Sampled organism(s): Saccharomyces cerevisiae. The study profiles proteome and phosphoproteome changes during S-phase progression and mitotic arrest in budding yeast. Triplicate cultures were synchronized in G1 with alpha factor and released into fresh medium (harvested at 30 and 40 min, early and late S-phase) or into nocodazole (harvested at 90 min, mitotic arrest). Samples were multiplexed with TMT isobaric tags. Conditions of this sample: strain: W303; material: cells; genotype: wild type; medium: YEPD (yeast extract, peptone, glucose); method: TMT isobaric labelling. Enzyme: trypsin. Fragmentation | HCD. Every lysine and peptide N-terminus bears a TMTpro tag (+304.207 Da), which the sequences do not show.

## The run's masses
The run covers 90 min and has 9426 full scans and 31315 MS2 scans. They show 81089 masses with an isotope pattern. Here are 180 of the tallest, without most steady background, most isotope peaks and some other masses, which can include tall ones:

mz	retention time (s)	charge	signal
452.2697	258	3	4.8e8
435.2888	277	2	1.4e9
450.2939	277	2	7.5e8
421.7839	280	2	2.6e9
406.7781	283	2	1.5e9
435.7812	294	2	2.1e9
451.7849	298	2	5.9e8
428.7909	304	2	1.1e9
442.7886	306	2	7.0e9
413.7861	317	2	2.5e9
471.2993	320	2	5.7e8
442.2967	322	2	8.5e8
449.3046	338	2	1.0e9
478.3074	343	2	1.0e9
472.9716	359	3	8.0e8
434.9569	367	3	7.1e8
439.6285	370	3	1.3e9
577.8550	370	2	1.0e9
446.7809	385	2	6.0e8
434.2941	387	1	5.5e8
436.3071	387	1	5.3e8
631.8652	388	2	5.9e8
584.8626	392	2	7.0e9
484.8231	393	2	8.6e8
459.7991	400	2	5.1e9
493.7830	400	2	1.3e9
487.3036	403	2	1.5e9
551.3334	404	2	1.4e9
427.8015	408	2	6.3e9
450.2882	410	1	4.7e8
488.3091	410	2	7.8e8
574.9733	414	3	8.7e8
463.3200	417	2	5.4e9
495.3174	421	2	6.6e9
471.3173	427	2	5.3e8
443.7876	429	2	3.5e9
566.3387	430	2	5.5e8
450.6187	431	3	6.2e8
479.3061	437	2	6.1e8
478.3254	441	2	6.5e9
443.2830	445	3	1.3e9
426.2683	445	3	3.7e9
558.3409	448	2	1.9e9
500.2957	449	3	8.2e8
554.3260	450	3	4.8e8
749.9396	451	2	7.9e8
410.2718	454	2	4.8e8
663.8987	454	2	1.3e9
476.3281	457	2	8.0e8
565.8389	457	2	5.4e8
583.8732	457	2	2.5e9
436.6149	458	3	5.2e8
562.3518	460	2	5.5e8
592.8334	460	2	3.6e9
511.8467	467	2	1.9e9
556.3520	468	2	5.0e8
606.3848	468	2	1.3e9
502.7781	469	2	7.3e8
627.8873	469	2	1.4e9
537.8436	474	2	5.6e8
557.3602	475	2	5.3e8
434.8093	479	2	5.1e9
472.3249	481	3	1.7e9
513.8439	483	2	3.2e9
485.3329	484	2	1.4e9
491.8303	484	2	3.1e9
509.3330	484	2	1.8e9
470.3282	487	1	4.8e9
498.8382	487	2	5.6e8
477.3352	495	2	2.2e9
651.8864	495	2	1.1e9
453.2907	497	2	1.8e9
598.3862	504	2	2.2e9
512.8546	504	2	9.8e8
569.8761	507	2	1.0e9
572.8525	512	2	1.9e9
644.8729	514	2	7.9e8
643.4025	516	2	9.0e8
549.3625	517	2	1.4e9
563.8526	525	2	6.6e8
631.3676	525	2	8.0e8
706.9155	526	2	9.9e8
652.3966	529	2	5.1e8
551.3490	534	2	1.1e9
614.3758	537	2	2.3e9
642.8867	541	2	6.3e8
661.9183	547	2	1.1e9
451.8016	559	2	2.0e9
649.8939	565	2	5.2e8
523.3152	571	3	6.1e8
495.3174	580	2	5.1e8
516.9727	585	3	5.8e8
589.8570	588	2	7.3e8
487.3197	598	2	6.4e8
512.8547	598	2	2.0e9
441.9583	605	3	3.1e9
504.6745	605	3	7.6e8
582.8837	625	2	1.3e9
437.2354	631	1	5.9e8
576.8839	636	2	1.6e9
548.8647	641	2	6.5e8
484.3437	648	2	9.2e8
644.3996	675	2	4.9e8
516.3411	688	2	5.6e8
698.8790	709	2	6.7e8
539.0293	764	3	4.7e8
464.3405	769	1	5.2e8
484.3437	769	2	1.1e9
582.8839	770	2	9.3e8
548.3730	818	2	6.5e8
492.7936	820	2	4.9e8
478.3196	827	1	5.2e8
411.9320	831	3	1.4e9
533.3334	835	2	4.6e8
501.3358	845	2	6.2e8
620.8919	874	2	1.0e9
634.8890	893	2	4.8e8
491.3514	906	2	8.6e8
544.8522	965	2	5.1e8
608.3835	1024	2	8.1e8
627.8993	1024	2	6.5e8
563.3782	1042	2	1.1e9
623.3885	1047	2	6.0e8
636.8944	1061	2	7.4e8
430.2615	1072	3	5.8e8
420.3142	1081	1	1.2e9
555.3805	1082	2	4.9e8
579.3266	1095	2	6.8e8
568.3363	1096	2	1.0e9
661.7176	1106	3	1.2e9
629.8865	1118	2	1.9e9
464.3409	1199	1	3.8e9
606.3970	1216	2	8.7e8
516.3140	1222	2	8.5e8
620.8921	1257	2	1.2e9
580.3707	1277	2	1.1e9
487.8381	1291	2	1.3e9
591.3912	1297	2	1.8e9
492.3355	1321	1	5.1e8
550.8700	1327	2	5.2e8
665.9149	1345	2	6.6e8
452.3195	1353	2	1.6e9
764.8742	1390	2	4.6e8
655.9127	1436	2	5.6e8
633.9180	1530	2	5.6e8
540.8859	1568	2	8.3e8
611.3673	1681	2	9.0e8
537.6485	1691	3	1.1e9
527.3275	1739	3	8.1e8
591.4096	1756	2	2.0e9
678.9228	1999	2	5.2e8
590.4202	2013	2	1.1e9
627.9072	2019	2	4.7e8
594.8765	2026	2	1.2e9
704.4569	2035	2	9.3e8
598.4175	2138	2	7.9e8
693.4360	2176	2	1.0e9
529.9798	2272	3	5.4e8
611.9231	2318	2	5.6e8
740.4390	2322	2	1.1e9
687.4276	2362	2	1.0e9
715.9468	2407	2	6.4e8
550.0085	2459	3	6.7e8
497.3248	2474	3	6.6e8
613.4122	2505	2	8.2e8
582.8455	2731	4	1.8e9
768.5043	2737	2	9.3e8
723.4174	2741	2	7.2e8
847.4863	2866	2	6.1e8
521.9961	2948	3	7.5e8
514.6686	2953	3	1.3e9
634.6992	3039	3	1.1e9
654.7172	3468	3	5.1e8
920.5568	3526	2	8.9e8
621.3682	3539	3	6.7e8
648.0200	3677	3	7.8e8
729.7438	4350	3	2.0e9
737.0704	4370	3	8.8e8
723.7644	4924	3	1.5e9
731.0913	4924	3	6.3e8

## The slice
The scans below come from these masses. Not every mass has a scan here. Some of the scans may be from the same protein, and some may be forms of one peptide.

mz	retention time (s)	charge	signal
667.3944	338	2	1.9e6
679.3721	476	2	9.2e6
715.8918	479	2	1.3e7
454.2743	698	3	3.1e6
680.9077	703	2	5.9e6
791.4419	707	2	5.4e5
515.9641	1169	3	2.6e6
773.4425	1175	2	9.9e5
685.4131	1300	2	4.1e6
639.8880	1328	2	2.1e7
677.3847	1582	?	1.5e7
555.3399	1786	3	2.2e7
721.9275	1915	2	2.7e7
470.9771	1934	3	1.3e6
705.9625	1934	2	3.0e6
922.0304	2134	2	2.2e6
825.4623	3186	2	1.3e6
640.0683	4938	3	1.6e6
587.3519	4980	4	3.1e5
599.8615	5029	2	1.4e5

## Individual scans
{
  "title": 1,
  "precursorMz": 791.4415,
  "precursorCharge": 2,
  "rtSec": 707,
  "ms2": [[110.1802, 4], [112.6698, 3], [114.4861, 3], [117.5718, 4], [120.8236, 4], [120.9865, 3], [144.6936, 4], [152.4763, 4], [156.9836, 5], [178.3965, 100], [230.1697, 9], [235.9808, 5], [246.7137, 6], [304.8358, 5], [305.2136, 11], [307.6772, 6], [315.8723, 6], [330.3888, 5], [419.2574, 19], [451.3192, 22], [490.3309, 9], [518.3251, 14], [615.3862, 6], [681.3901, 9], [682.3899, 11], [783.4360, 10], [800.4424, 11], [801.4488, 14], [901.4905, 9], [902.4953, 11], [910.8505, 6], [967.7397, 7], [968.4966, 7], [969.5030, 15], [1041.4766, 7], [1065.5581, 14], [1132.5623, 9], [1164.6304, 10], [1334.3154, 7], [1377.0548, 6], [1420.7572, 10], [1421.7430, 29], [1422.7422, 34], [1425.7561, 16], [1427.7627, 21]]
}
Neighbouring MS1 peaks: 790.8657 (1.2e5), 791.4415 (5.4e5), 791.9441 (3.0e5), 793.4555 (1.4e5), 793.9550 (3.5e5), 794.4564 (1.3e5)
Plausible peptides: {"NVYTGEYK": "99%"}
Identified fragments: 305.2136 cleaved tag, 419.2574 b_1, 451.3192 y_1, 490.3309 a_2, 518.3251 b_2, 681.3901 b_3, 800.4424 y_4, 901.4905 y_5, 968.4966 b_6

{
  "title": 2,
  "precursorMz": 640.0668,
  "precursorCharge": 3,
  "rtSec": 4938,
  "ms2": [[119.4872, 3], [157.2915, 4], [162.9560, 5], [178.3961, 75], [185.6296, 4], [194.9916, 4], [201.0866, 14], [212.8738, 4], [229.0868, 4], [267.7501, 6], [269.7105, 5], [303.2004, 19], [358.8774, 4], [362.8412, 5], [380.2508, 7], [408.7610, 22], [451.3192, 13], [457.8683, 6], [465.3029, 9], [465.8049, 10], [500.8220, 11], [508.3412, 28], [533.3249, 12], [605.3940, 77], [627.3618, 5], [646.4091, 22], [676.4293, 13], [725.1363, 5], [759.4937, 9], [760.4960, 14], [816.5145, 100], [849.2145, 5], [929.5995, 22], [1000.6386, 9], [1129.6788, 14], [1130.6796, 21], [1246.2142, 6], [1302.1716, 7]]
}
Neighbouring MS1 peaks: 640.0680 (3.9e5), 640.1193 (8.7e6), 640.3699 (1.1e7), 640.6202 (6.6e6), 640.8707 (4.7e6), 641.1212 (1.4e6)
Plausible peptides: {"IDILGLAELAPGK": "99%"}
Identified fragments: 201.0866 internal AE, 303.2004 y_3^2+, 451.3192 y_1, 508.3412 y_2, 533.3249 b_2, 605.3940 y_3, 646.4091 b_3, 676.4293 y_4, 759.4937 b_4, 816.5145 b_5, 929.5995 b_6, 1000.6386 b_7, 1129.6788 b_8

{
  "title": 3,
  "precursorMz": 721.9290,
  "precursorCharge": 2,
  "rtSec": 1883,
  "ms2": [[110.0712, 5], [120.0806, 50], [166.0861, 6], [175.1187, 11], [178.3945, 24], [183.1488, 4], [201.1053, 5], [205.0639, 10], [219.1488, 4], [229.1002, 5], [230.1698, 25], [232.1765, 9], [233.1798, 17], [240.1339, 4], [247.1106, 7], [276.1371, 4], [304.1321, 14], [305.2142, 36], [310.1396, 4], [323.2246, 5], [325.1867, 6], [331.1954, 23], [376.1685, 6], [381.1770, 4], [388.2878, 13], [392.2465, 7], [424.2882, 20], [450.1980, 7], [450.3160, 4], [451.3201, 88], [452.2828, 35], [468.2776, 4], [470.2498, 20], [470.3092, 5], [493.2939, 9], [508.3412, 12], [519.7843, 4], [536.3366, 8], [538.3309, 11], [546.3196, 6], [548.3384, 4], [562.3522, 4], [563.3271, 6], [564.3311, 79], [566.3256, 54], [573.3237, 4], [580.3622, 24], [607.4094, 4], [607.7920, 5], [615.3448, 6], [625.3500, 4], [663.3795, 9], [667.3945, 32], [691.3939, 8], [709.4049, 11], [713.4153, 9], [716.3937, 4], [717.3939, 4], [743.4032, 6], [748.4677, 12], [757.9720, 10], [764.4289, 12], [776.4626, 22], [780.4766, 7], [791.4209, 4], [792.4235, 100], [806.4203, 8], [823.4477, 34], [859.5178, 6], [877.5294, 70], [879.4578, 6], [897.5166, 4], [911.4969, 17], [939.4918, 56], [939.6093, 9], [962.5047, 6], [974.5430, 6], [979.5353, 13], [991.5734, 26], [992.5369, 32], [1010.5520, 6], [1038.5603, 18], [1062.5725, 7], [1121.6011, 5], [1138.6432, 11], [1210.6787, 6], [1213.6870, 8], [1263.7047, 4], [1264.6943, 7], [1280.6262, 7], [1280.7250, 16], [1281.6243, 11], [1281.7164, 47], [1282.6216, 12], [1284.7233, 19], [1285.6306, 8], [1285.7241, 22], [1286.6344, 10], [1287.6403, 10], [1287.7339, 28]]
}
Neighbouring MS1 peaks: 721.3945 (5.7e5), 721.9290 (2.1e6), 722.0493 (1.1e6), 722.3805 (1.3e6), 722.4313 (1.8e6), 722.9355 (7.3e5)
Plausible peptides: {"FNPLTDK": "90%"}
Identified fragments: 120.0806 imm(F), 305.2142 cleaved tag, 325.1867 internal NPL, 424.2882 a_1, 451.3201 y_1, 452.2828 b_1, 538.3309 a_2, 548.3384 y_2-H2O, 566.3256 b_2, 663.3795 b_3, 667.3945 y_3, 713.4153 p-NH3^2+, 748.4677 a_4, 776.4626 b_4, 780.4766 y_4, 859.5178 y_5-H2O, 877.5294 y_5, 991.5734 y_6, 992.5369 b_6

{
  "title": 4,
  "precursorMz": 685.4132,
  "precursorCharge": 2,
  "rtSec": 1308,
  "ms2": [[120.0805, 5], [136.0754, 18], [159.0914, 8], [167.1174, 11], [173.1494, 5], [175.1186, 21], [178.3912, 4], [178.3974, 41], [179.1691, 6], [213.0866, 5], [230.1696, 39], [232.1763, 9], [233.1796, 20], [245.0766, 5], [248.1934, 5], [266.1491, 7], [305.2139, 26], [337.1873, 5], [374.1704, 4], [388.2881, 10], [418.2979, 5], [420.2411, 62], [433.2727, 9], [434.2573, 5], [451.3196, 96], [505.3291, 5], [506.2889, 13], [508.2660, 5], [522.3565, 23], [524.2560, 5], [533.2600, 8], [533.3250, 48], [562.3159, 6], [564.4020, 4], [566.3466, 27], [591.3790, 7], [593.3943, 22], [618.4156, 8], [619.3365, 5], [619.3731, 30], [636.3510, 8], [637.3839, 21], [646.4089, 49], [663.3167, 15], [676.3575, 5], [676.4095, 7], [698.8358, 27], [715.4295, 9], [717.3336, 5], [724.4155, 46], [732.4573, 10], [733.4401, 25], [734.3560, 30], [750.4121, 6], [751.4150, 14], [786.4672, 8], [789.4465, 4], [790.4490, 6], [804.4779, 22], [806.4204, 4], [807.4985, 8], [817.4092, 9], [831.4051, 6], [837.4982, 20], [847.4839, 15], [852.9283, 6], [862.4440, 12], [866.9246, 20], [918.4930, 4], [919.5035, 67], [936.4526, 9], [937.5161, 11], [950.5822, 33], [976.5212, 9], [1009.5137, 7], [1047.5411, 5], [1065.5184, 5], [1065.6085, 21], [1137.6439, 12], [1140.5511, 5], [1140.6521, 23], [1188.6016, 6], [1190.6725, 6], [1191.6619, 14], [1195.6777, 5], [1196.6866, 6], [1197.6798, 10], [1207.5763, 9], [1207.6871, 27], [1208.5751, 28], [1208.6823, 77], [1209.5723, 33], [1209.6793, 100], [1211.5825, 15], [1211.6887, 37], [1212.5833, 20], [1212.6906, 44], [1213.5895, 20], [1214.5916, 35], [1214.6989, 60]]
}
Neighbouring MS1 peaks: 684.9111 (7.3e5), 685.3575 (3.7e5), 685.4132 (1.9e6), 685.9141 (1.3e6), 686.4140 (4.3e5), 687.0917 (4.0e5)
Plausible peptides: {"DLLSADK": "99%"}
Identified fragments: 305.2139 cleaved tag, 420.2411 b_1, 451.3196 y_1, 505.3291 a_2, 533.3250 b_2, 566.3466 y_2, 618.4156 a_3, 619.3731 y_3-H2O, 637.3839 y_3, 646.4089 b_3, 676.4095 p-H2O^2+, 715.4295 b_4-H2O, 724.4155 y_4, 733.4401 b_4, 786.4672 b_5-H2O, 804.4779 b_5, 837.4982 y_5, 919.5035 b_6, 950.5822 y_6

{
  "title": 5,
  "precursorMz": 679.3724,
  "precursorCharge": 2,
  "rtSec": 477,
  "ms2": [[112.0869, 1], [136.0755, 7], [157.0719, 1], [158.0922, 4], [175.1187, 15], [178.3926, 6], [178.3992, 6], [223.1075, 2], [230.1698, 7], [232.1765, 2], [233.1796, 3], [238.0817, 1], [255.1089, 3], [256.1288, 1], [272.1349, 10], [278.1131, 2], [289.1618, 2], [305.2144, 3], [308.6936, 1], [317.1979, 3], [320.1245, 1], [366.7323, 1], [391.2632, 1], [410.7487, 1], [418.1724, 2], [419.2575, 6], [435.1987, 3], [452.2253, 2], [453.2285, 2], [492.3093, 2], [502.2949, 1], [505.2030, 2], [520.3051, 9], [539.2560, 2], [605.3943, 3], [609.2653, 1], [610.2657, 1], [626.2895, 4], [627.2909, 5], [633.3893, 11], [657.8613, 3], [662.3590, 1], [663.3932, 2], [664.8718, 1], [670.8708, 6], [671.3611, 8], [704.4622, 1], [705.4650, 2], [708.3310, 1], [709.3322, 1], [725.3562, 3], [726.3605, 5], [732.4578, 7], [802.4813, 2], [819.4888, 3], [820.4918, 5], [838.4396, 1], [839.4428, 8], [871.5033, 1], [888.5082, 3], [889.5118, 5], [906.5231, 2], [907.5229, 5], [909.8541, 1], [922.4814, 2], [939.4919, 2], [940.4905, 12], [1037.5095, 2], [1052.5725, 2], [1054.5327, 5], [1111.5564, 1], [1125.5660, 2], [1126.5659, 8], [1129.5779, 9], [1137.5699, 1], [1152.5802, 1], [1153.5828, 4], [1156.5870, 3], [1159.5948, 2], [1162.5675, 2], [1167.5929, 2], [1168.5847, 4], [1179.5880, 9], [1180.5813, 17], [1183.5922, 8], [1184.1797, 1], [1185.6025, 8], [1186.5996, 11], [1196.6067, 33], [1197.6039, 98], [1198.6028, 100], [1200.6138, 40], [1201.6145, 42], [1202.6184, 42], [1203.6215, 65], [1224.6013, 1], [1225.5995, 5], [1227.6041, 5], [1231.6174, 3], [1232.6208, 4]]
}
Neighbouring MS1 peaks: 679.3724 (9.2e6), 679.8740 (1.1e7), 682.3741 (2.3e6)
Plausible peptides: {"NTIVSSYNR": "99%"}
Identified fragments: 112.0869 imm(R-NH3), 136.0755 imm(Y), 158.0922 y_1-NH3, 175.1187 y_1, 272.1349 y_2-NH3, 289.1618 y_2, 305.2144 cleaved tag, 391.2632 a_1, 419.2575 b_1, 435.1987 y_3-NH3, 452.2253 y_3, 492.3093 a_2, 502.2949 b_2-H2O, 520.3051 b_2, 539.2560 y_4, 605.3943 a_3, 609.2653 y_5-NH3, 626.2895 y_5, 633.3893 b_3, 704.4622 a_4, 708.3310 y_6-NH3, 725.3562 y_6, 732.4578 b_4, 819.4888 b_5, 838.4396 y_7, 888.5082 b_6-H2O, 906.5231 b_6, 939.4919 y_8

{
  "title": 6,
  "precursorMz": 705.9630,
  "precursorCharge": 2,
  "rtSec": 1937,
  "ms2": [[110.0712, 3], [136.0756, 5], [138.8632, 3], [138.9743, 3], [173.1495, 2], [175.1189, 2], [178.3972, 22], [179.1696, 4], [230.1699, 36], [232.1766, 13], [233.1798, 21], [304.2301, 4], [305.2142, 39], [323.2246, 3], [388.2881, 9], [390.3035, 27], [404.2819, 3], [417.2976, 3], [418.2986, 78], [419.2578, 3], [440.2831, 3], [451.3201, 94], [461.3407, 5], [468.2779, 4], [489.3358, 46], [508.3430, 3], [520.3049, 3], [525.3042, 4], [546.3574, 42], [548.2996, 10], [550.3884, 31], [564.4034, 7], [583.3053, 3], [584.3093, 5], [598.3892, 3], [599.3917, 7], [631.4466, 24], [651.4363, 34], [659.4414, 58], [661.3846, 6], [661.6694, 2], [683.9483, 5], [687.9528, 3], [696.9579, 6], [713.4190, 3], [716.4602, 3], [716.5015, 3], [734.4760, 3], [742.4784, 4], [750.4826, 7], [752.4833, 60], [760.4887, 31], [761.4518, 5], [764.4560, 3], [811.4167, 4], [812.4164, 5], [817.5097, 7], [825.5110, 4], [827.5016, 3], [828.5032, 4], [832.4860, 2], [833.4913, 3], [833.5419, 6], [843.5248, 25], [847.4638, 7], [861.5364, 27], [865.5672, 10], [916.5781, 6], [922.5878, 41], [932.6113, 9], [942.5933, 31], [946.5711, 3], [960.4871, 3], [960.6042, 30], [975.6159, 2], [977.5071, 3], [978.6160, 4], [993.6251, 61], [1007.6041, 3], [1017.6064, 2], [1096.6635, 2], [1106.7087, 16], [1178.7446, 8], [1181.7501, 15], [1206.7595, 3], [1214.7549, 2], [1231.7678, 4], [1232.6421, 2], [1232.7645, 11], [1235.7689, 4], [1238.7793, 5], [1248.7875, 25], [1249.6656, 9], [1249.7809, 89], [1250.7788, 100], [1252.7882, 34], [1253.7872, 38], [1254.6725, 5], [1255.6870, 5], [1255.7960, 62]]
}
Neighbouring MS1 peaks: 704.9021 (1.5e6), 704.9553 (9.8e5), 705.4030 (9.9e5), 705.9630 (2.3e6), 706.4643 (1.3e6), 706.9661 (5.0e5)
Plausible peptides: {"LAGITTVK": "99%"}
Identified fragments: 305.2142 cleaved tag, 390.3035 a_1, 418.2986 b_1, 451.3201 y_1, 461.3407 a_2, 489.3358 b_2, 546.3574 b_3, 550.3884 y_2, 631.4466 a_4, 651.4363 y_3, 659.4414 b_4, 696.9579 p-H2O^2+, 734.4760 y_4-H2O, 742.4784 b_5-H2O, 752.4833 y_4, 760.4887 b_5, 833.5419 a_6, 843.5248 b_6-H2O, 861.5364 b_6, 865.5672 y_5, 922.5878 y_6, 932.6113 a_7, 942.5933 b_7-H2O, 960.6042 b_7, 975.6159 y_7-H2O, 993.6251 y_7

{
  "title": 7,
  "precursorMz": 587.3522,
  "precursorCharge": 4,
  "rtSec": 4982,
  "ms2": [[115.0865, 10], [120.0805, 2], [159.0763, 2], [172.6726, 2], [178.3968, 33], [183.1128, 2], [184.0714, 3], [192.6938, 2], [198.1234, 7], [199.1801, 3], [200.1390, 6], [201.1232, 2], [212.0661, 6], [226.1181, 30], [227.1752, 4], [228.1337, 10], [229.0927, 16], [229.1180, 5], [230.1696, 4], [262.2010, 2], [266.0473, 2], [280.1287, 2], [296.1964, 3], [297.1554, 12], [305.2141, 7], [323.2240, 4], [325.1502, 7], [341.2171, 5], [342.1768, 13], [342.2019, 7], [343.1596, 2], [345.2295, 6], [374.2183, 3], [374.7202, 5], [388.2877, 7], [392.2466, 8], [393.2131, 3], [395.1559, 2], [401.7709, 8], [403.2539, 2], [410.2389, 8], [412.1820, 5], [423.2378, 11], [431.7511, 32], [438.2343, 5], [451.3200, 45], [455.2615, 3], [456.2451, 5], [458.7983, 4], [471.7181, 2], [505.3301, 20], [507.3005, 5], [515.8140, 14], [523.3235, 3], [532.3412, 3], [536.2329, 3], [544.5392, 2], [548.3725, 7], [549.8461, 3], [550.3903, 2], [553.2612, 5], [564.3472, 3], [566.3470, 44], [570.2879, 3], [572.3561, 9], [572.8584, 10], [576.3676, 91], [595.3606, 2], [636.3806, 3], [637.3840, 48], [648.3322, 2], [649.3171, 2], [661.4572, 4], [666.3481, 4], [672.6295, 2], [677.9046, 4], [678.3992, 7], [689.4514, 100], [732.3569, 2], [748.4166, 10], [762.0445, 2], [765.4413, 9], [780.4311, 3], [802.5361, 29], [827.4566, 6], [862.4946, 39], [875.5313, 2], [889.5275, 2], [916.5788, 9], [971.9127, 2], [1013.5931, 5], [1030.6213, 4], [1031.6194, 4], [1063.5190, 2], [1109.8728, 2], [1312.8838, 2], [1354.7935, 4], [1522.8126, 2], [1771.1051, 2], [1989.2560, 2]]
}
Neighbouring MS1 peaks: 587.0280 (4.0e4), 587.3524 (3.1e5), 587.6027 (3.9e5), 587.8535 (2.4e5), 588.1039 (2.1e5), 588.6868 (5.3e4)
Plausible peptides: {"SLALLNNLLDIPQADK": "99%"}
Identified fragments: 198.1234 internal PQ-CO, 199.1801 internal LL-CO, 200.1390 internal LN-CO, 201.1232 internal LD-CO, 226.1181 internal PQ, 227.1752 internal LL, 228.1337 internal LN, 229.0927 internal NN, 229.1180 internal LD, 297.1554 internal PQA, 305.2141 cleaved tag, 341.2171 internal LLN, 342.1768 internal LNN, 342.2019 internal LLD, 374.2183 y_4-H2O^2+, 392.2466 b_1, 410.2389 internal IPQA, 412.1820 internal PQAD, 423.2378 y_5-NH3^2+, 431.7511 y_5^2+, 451.3200 y_1, 455.2615 internal LLNN, 456.2451 internal NLLD, 505.3301 b_2, 548.3725 a_3, 566.3470 y_2, 576.3676 b_3, 637.3840 y_3, 661.4572 a_4, 689.4514 b_4, 748.4166 y_4-NH3, 765.4413 y_4, 802.5361 b_5, 862.4946 y_5, 916.5788 b_6, 1013.5931 b_7-NH3, 1030.6213 b_7, 1031.6194 b_7 13C, 1354.7935 b_10-NH3

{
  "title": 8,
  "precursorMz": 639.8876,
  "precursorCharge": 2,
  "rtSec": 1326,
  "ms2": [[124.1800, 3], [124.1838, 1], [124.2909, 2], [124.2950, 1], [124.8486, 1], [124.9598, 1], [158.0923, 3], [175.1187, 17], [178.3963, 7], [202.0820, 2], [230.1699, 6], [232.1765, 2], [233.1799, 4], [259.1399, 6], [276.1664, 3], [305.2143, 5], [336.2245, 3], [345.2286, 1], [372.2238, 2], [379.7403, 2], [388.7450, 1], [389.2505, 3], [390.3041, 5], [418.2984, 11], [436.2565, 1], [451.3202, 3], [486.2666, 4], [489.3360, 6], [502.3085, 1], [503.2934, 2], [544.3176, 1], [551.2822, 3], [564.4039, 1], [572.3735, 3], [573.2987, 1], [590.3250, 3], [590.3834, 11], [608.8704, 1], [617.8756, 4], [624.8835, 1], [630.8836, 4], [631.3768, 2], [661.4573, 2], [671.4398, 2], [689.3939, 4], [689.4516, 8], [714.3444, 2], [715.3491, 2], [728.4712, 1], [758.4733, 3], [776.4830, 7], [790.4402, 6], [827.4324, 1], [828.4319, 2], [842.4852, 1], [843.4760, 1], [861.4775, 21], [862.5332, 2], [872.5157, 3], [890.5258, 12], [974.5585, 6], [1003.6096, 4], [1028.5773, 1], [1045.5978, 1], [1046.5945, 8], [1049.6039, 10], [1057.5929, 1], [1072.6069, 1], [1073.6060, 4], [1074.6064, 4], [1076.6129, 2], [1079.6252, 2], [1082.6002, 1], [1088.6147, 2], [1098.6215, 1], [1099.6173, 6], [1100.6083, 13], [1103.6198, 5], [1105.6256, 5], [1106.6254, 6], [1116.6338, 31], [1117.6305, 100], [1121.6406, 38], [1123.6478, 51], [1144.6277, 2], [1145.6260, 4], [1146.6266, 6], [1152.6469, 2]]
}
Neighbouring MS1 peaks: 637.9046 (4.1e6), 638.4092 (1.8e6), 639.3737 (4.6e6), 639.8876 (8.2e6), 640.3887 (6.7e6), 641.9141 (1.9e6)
Plausible peptides: {"LATVSNLTR": "99%"}
Identified fragments: 158.0923 y_1-NH3, 175.1187 y_1, 259.1399 y_2-NH3, 276.1664 y_2, 305.2143 cleaved tag, 372.2238 y_3-NH3, 389.2505 y_3, 390.3041 a_1, 418.2984 b_1, 486.2666 y_4-NH3, 489.3360 b_2, 503.2934 y_4, 572.3735 b_3-H2O, 573.2987 y_5-NH3, 590.3250 y_5, 590.3834 b_3, 630.8836 p-H2O^2+, 631.3768 p-NH3^2+, 661.4573 a_4, 671.4398 b_4-H2O, 689.3939 y_6, 689.4516 b_4, 758.4733 b_5-H2O, 776.4830 b_5, 790.4402 y_7, 861.4775 y_8, 862.5332 a_6, 872.5157 b_6-H2O, 890.5258 b_6, 1003.6096 b_7

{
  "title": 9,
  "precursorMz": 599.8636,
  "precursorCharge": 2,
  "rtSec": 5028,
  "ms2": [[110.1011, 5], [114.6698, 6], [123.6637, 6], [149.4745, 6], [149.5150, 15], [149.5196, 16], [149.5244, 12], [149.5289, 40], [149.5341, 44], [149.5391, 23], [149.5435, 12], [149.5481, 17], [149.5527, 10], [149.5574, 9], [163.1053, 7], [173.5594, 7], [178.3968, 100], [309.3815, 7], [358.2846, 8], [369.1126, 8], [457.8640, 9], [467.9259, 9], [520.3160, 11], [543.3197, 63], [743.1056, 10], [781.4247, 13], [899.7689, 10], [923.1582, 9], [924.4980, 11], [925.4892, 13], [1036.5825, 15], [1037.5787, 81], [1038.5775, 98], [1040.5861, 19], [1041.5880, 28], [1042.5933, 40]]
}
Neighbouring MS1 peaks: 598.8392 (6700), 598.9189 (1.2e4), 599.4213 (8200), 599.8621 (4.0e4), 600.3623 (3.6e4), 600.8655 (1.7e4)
Plausible peptides: no peptide assigned

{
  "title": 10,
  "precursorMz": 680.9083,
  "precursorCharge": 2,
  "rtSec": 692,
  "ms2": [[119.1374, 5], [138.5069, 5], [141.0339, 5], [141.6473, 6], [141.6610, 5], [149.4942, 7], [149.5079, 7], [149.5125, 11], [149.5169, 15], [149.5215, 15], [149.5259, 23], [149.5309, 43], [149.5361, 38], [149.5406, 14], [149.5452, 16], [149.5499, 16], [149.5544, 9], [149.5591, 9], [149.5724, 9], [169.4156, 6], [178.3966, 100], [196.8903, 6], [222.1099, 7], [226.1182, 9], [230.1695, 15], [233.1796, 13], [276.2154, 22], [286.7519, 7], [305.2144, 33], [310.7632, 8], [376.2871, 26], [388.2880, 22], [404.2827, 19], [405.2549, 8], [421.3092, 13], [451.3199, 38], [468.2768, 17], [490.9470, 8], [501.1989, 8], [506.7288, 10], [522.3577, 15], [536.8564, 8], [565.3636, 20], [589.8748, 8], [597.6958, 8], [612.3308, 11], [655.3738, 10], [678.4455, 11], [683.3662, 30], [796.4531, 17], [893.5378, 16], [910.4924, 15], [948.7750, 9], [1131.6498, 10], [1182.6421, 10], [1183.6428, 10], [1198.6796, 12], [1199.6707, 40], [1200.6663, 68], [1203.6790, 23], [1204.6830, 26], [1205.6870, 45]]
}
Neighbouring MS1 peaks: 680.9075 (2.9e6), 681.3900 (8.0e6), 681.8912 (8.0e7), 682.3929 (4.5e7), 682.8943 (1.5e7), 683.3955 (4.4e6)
Plausible peptides: {"YGSALNK": "95%"}
Identified fragments: 305.2144 cleaved tag, 451.3199 y_1, 468.2768 b_1, 565.3636 y_2, 612.3308 b_3, 655.3738 a_4, 678.4455 y_3, 683.3662 b_4, 796.4531 b_5, 893.5378 y_6, 910.4924 b_6

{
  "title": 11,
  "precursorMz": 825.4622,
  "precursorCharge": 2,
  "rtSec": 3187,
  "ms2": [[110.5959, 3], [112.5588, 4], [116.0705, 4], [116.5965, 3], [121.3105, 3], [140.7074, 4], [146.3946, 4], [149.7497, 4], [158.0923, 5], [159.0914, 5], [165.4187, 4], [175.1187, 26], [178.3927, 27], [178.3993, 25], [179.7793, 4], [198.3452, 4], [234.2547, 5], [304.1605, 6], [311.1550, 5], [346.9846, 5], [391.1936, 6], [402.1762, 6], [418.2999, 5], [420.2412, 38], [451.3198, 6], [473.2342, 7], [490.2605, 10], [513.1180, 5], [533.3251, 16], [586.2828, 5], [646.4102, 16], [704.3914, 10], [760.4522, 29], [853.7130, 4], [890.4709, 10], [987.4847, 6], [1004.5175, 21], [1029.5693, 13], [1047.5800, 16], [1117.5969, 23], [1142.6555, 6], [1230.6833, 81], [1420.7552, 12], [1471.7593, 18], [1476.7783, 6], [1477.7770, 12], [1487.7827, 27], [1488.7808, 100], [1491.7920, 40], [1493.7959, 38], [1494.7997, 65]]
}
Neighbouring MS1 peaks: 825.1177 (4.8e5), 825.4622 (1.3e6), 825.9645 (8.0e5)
Plausible peptides: {"DIINWTIVSER": "99%"}
Identified fragments: 158.0923 y_1-NH3, 159.0914 imm(W), 175.1187 y_1, 304.1605 y_2, 391.1936 y_3, 402.1762 internal NWT, 420.2412 b_1, 473.2342 y_4-NH3, 490.2605 y_4, 533.3251 b_2, 646.4102 b_3, 704.3914 y_6, 760.4522 b_4, 890.4709 y_7, 987.4847 y_8-NH3, 1004.5175 y_8, 1029.5693 b_6-H2O, 1047.5800 b_6, 1117.5969 y_9, 1142.6555 b_7-H2O, 1230.6833 y_10

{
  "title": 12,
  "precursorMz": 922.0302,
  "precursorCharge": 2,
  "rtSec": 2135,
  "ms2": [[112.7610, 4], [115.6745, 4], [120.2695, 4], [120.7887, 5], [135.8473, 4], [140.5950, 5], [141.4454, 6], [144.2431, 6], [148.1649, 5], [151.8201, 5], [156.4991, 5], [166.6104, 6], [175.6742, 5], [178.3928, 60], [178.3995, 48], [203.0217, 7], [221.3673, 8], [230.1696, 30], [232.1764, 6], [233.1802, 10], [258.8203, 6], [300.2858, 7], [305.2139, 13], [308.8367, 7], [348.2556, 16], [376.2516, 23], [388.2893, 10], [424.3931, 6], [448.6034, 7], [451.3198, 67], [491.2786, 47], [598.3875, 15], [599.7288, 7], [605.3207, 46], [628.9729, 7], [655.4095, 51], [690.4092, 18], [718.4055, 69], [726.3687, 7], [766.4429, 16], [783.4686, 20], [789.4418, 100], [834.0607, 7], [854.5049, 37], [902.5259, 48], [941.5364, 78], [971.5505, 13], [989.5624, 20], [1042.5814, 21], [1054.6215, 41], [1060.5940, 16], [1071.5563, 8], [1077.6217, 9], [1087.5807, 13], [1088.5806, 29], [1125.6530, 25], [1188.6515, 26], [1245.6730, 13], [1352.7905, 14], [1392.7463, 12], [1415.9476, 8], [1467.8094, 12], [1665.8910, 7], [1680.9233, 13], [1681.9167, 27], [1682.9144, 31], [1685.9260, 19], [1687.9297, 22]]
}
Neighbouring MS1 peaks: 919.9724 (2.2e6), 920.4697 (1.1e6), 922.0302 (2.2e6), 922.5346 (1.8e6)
Plausible peptides: {"ADNLAISAQGFK": "99%"}
Identified fragments: 305.2139 cleaved tag, 348.2556 a_1, 376.2516 b_1, 451.3198 y_1, 491.2786 b_2, 598.3875 y_2, 605.3207 b_3, 655.4095 y_3, 690.4092 a_4, 718.4055 b_4, 766.4429 y_4-NH3, 783.4686 y_4, 789.4418 b_5, 854.5049 y_5, 902.5259 b_6, 941.5364 y_6, 971.5505 b_7-H2O, 989.5624 b_7, 1042.5814 b_8-H2O, 1054.6215 y_7, 1060.5940 b_8, 1125.6530 y_8, 1188.6515 b_9, 1245.6730 b_10, 1352.7905 y_10, 1392.7463 b_11, 1467.8094 y_11

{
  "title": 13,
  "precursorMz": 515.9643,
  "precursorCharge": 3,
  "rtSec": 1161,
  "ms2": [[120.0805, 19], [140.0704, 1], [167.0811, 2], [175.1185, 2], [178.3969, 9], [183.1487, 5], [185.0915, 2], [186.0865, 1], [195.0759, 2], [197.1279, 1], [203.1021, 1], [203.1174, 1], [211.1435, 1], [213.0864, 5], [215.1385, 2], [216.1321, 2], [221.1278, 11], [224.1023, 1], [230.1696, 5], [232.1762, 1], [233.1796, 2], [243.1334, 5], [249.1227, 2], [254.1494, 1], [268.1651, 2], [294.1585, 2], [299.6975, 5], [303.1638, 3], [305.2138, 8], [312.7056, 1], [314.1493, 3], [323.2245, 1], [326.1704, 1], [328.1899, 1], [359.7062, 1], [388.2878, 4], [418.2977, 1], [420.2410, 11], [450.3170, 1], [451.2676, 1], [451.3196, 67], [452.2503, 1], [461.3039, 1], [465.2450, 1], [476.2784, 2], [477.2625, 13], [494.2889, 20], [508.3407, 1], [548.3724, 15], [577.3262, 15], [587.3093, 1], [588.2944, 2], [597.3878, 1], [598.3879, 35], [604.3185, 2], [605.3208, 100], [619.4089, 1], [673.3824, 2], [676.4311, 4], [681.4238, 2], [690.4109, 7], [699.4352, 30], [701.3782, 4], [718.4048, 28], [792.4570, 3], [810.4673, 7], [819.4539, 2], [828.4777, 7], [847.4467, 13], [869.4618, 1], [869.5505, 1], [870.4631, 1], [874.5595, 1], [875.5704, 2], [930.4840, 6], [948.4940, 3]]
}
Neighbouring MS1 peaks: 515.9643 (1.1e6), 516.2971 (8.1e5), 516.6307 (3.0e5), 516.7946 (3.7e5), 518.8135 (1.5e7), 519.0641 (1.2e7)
Plausible peptides: {"DGQLETFK": "99%"}
Identified fragments: 120.0805 imm(F), 186.0865 internal GQ, 215.1385 internal LE-CO, 221.1278 internal TF-CO, 243.1334 internal LE, 249.1227 internal TF, 299.6975 y_2^2+, 305.2138 cleaved tag, 420.2410 b_1, 451.3196 y_1, 477.2625 b_2, 577.3262 a_3, 587.3093 b_3-H2O, 588.2944 b_3-NH3, 598.3879 y_2, 605.3208 b_3, 681.4238 y_3-H2O, 690.4109 a_4, 699.4352 y_3, 701.3782 b_4-NH3, 718.4048 b_4, 810.4673 y_4-H2O, 819.4539 a_5, 828.4777 y_4, 847.4467 b_5, 930.4840 b_6-H2O, 948.4940 b_6

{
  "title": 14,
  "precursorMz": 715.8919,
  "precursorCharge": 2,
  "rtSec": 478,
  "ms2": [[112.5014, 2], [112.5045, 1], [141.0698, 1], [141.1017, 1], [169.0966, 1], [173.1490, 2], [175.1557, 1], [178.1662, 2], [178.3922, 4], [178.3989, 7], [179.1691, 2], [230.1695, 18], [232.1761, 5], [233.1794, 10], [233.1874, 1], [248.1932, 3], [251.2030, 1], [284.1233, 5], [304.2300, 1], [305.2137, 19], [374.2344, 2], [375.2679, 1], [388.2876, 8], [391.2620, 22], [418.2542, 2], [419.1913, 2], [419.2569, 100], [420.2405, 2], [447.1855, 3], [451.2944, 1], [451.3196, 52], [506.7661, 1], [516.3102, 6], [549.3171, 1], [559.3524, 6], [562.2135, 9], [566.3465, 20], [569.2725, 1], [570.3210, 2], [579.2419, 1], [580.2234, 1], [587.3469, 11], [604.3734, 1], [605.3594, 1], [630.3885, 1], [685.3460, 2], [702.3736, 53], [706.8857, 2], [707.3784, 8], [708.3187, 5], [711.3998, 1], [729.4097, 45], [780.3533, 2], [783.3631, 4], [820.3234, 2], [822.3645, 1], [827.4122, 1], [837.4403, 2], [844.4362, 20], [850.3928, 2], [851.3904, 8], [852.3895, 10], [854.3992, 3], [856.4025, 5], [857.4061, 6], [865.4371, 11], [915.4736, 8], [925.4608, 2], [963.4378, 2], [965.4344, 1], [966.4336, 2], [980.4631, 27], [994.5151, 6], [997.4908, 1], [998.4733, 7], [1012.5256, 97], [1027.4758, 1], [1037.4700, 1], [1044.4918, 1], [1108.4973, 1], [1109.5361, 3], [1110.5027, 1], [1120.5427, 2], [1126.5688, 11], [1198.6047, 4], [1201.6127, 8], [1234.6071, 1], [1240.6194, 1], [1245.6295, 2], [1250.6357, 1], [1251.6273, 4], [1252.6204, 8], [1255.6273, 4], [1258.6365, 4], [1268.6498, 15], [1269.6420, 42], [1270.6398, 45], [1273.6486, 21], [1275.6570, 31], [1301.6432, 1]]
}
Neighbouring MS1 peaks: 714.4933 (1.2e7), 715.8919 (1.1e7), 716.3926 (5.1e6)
Plausible peptides: {"NPADYDK": "99%"}
Identified fragments: 141.1017 internal PA-CO, 169.0966 internal PA, 284.1233 internal PAD, 305.2137 cleaved tag, 391.2620 a_1, 419.2569 b_1, 447.1855 internal PADY, 451.3196 y_1, 506.7661 y_6^2+, 516.3102 b_2, 549.3171 y_2-NH3, 559.3524 a_3, 562.2135 internal PADYD, 566.3465 y_2, 570.3210 b_3-NH3, 587.3469 b_3, 685.3460 b_4-NH3, 702.3736 b_4, 706.8857 p-H2O^2+, 707.3784 p-NH3^2+, 711.3998 y_3-H2O, 729.4097 y_3, 827.4122 y_4-NH3, 837.4403 a_5, 844.4362 y_4, 865.4371 b_5, 915.4736 y_5, 963.4378 b_6-NH3, 980.4631 b_6, 994.5151 y_6-H2O, 1012.5256 y_6

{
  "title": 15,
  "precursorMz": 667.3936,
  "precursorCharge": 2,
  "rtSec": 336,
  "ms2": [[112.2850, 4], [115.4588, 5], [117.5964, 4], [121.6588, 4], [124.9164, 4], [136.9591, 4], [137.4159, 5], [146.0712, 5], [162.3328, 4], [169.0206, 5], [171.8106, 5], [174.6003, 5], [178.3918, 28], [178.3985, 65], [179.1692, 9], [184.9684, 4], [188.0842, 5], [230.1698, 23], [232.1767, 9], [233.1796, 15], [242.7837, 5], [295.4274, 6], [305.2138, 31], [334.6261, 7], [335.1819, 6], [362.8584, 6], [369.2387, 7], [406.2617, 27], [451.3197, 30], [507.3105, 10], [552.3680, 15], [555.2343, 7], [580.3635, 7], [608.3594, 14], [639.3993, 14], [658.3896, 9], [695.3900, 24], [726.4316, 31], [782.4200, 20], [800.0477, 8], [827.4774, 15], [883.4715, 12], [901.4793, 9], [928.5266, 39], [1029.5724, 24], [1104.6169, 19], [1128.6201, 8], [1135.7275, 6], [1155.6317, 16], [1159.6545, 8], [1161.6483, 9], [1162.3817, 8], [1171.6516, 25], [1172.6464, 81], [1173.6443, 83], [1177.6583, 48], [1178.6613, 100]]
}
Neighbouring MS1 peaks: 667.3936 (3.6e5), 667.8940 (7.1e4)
Plausible peptides: {"TTTSSTK": "99%"}
Identified fragments: 305.2138 cleaved tag, 406.2617 b_1, 451.3197 y_1, 507.3105 b_2, 552.3680 y_2, 580.3635 a_3, 608.3594 b_3, 639.3993 y_3, 658.3896 p-H2O^2+, 695.3900 b_4, 726.4316 y_4, 782.4200 b_5, 827.4774 y_5, 883.4715 b_6, 928.5266 y_6

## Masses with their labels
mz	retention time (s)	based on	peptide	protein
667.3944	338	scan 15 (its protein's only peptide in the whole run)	TTTSSTK	PRM3 (rests on one peptide)
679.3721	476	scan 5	NTIVSSYNR	ACO1
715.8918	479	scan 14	NPADYDK	ACO1
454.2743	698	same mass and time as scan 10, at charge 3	YGSALNK	ACO1
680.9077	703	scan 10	YGSALNK	ACO1
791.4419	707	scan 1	NVYTGEYK	ACO1
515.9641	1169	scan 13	DGQLETFK	ACO1
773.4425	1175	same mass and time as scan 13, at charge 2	DGQLETFK	ACO1
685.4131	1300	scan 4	DLLSADK	ACO1
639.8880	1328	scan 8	LATVSNLTR	ACO1
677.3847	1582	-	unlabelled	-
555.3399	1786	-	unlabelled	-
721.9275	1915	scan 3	FNPLTDK	ACO1
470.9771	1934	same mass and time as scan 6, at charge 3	LAGITTVK	ACO1
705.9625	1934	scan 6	LAGITTVK	ACO1
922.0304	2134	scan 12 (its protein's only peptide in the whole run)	ADNLAISAQGFK	SNC2 (rests on one peptide)
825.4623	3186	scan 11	DIINWTIVSER	REB1
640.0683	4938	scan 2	IDILGLAELAPGK	ACO1
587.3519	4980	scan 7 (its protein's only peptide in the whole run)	SLALLNNLLDIPQADK	RKR1 (rests on one peptide)
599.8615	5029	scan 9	unlabelled	-

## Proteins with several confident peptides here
- Scans 1, 2, 3, 4, 5, 6, 8, 10, 13 and 14: 10 peptides of Aconitate hydratase, mitochondrial (ACO1, P19414). These scans cover residues 16-24, 247-254, 321-327, 427-434, 463-471, 504-510, 631-638, 708-714, 721-733 and 765-771 of its 778 residues.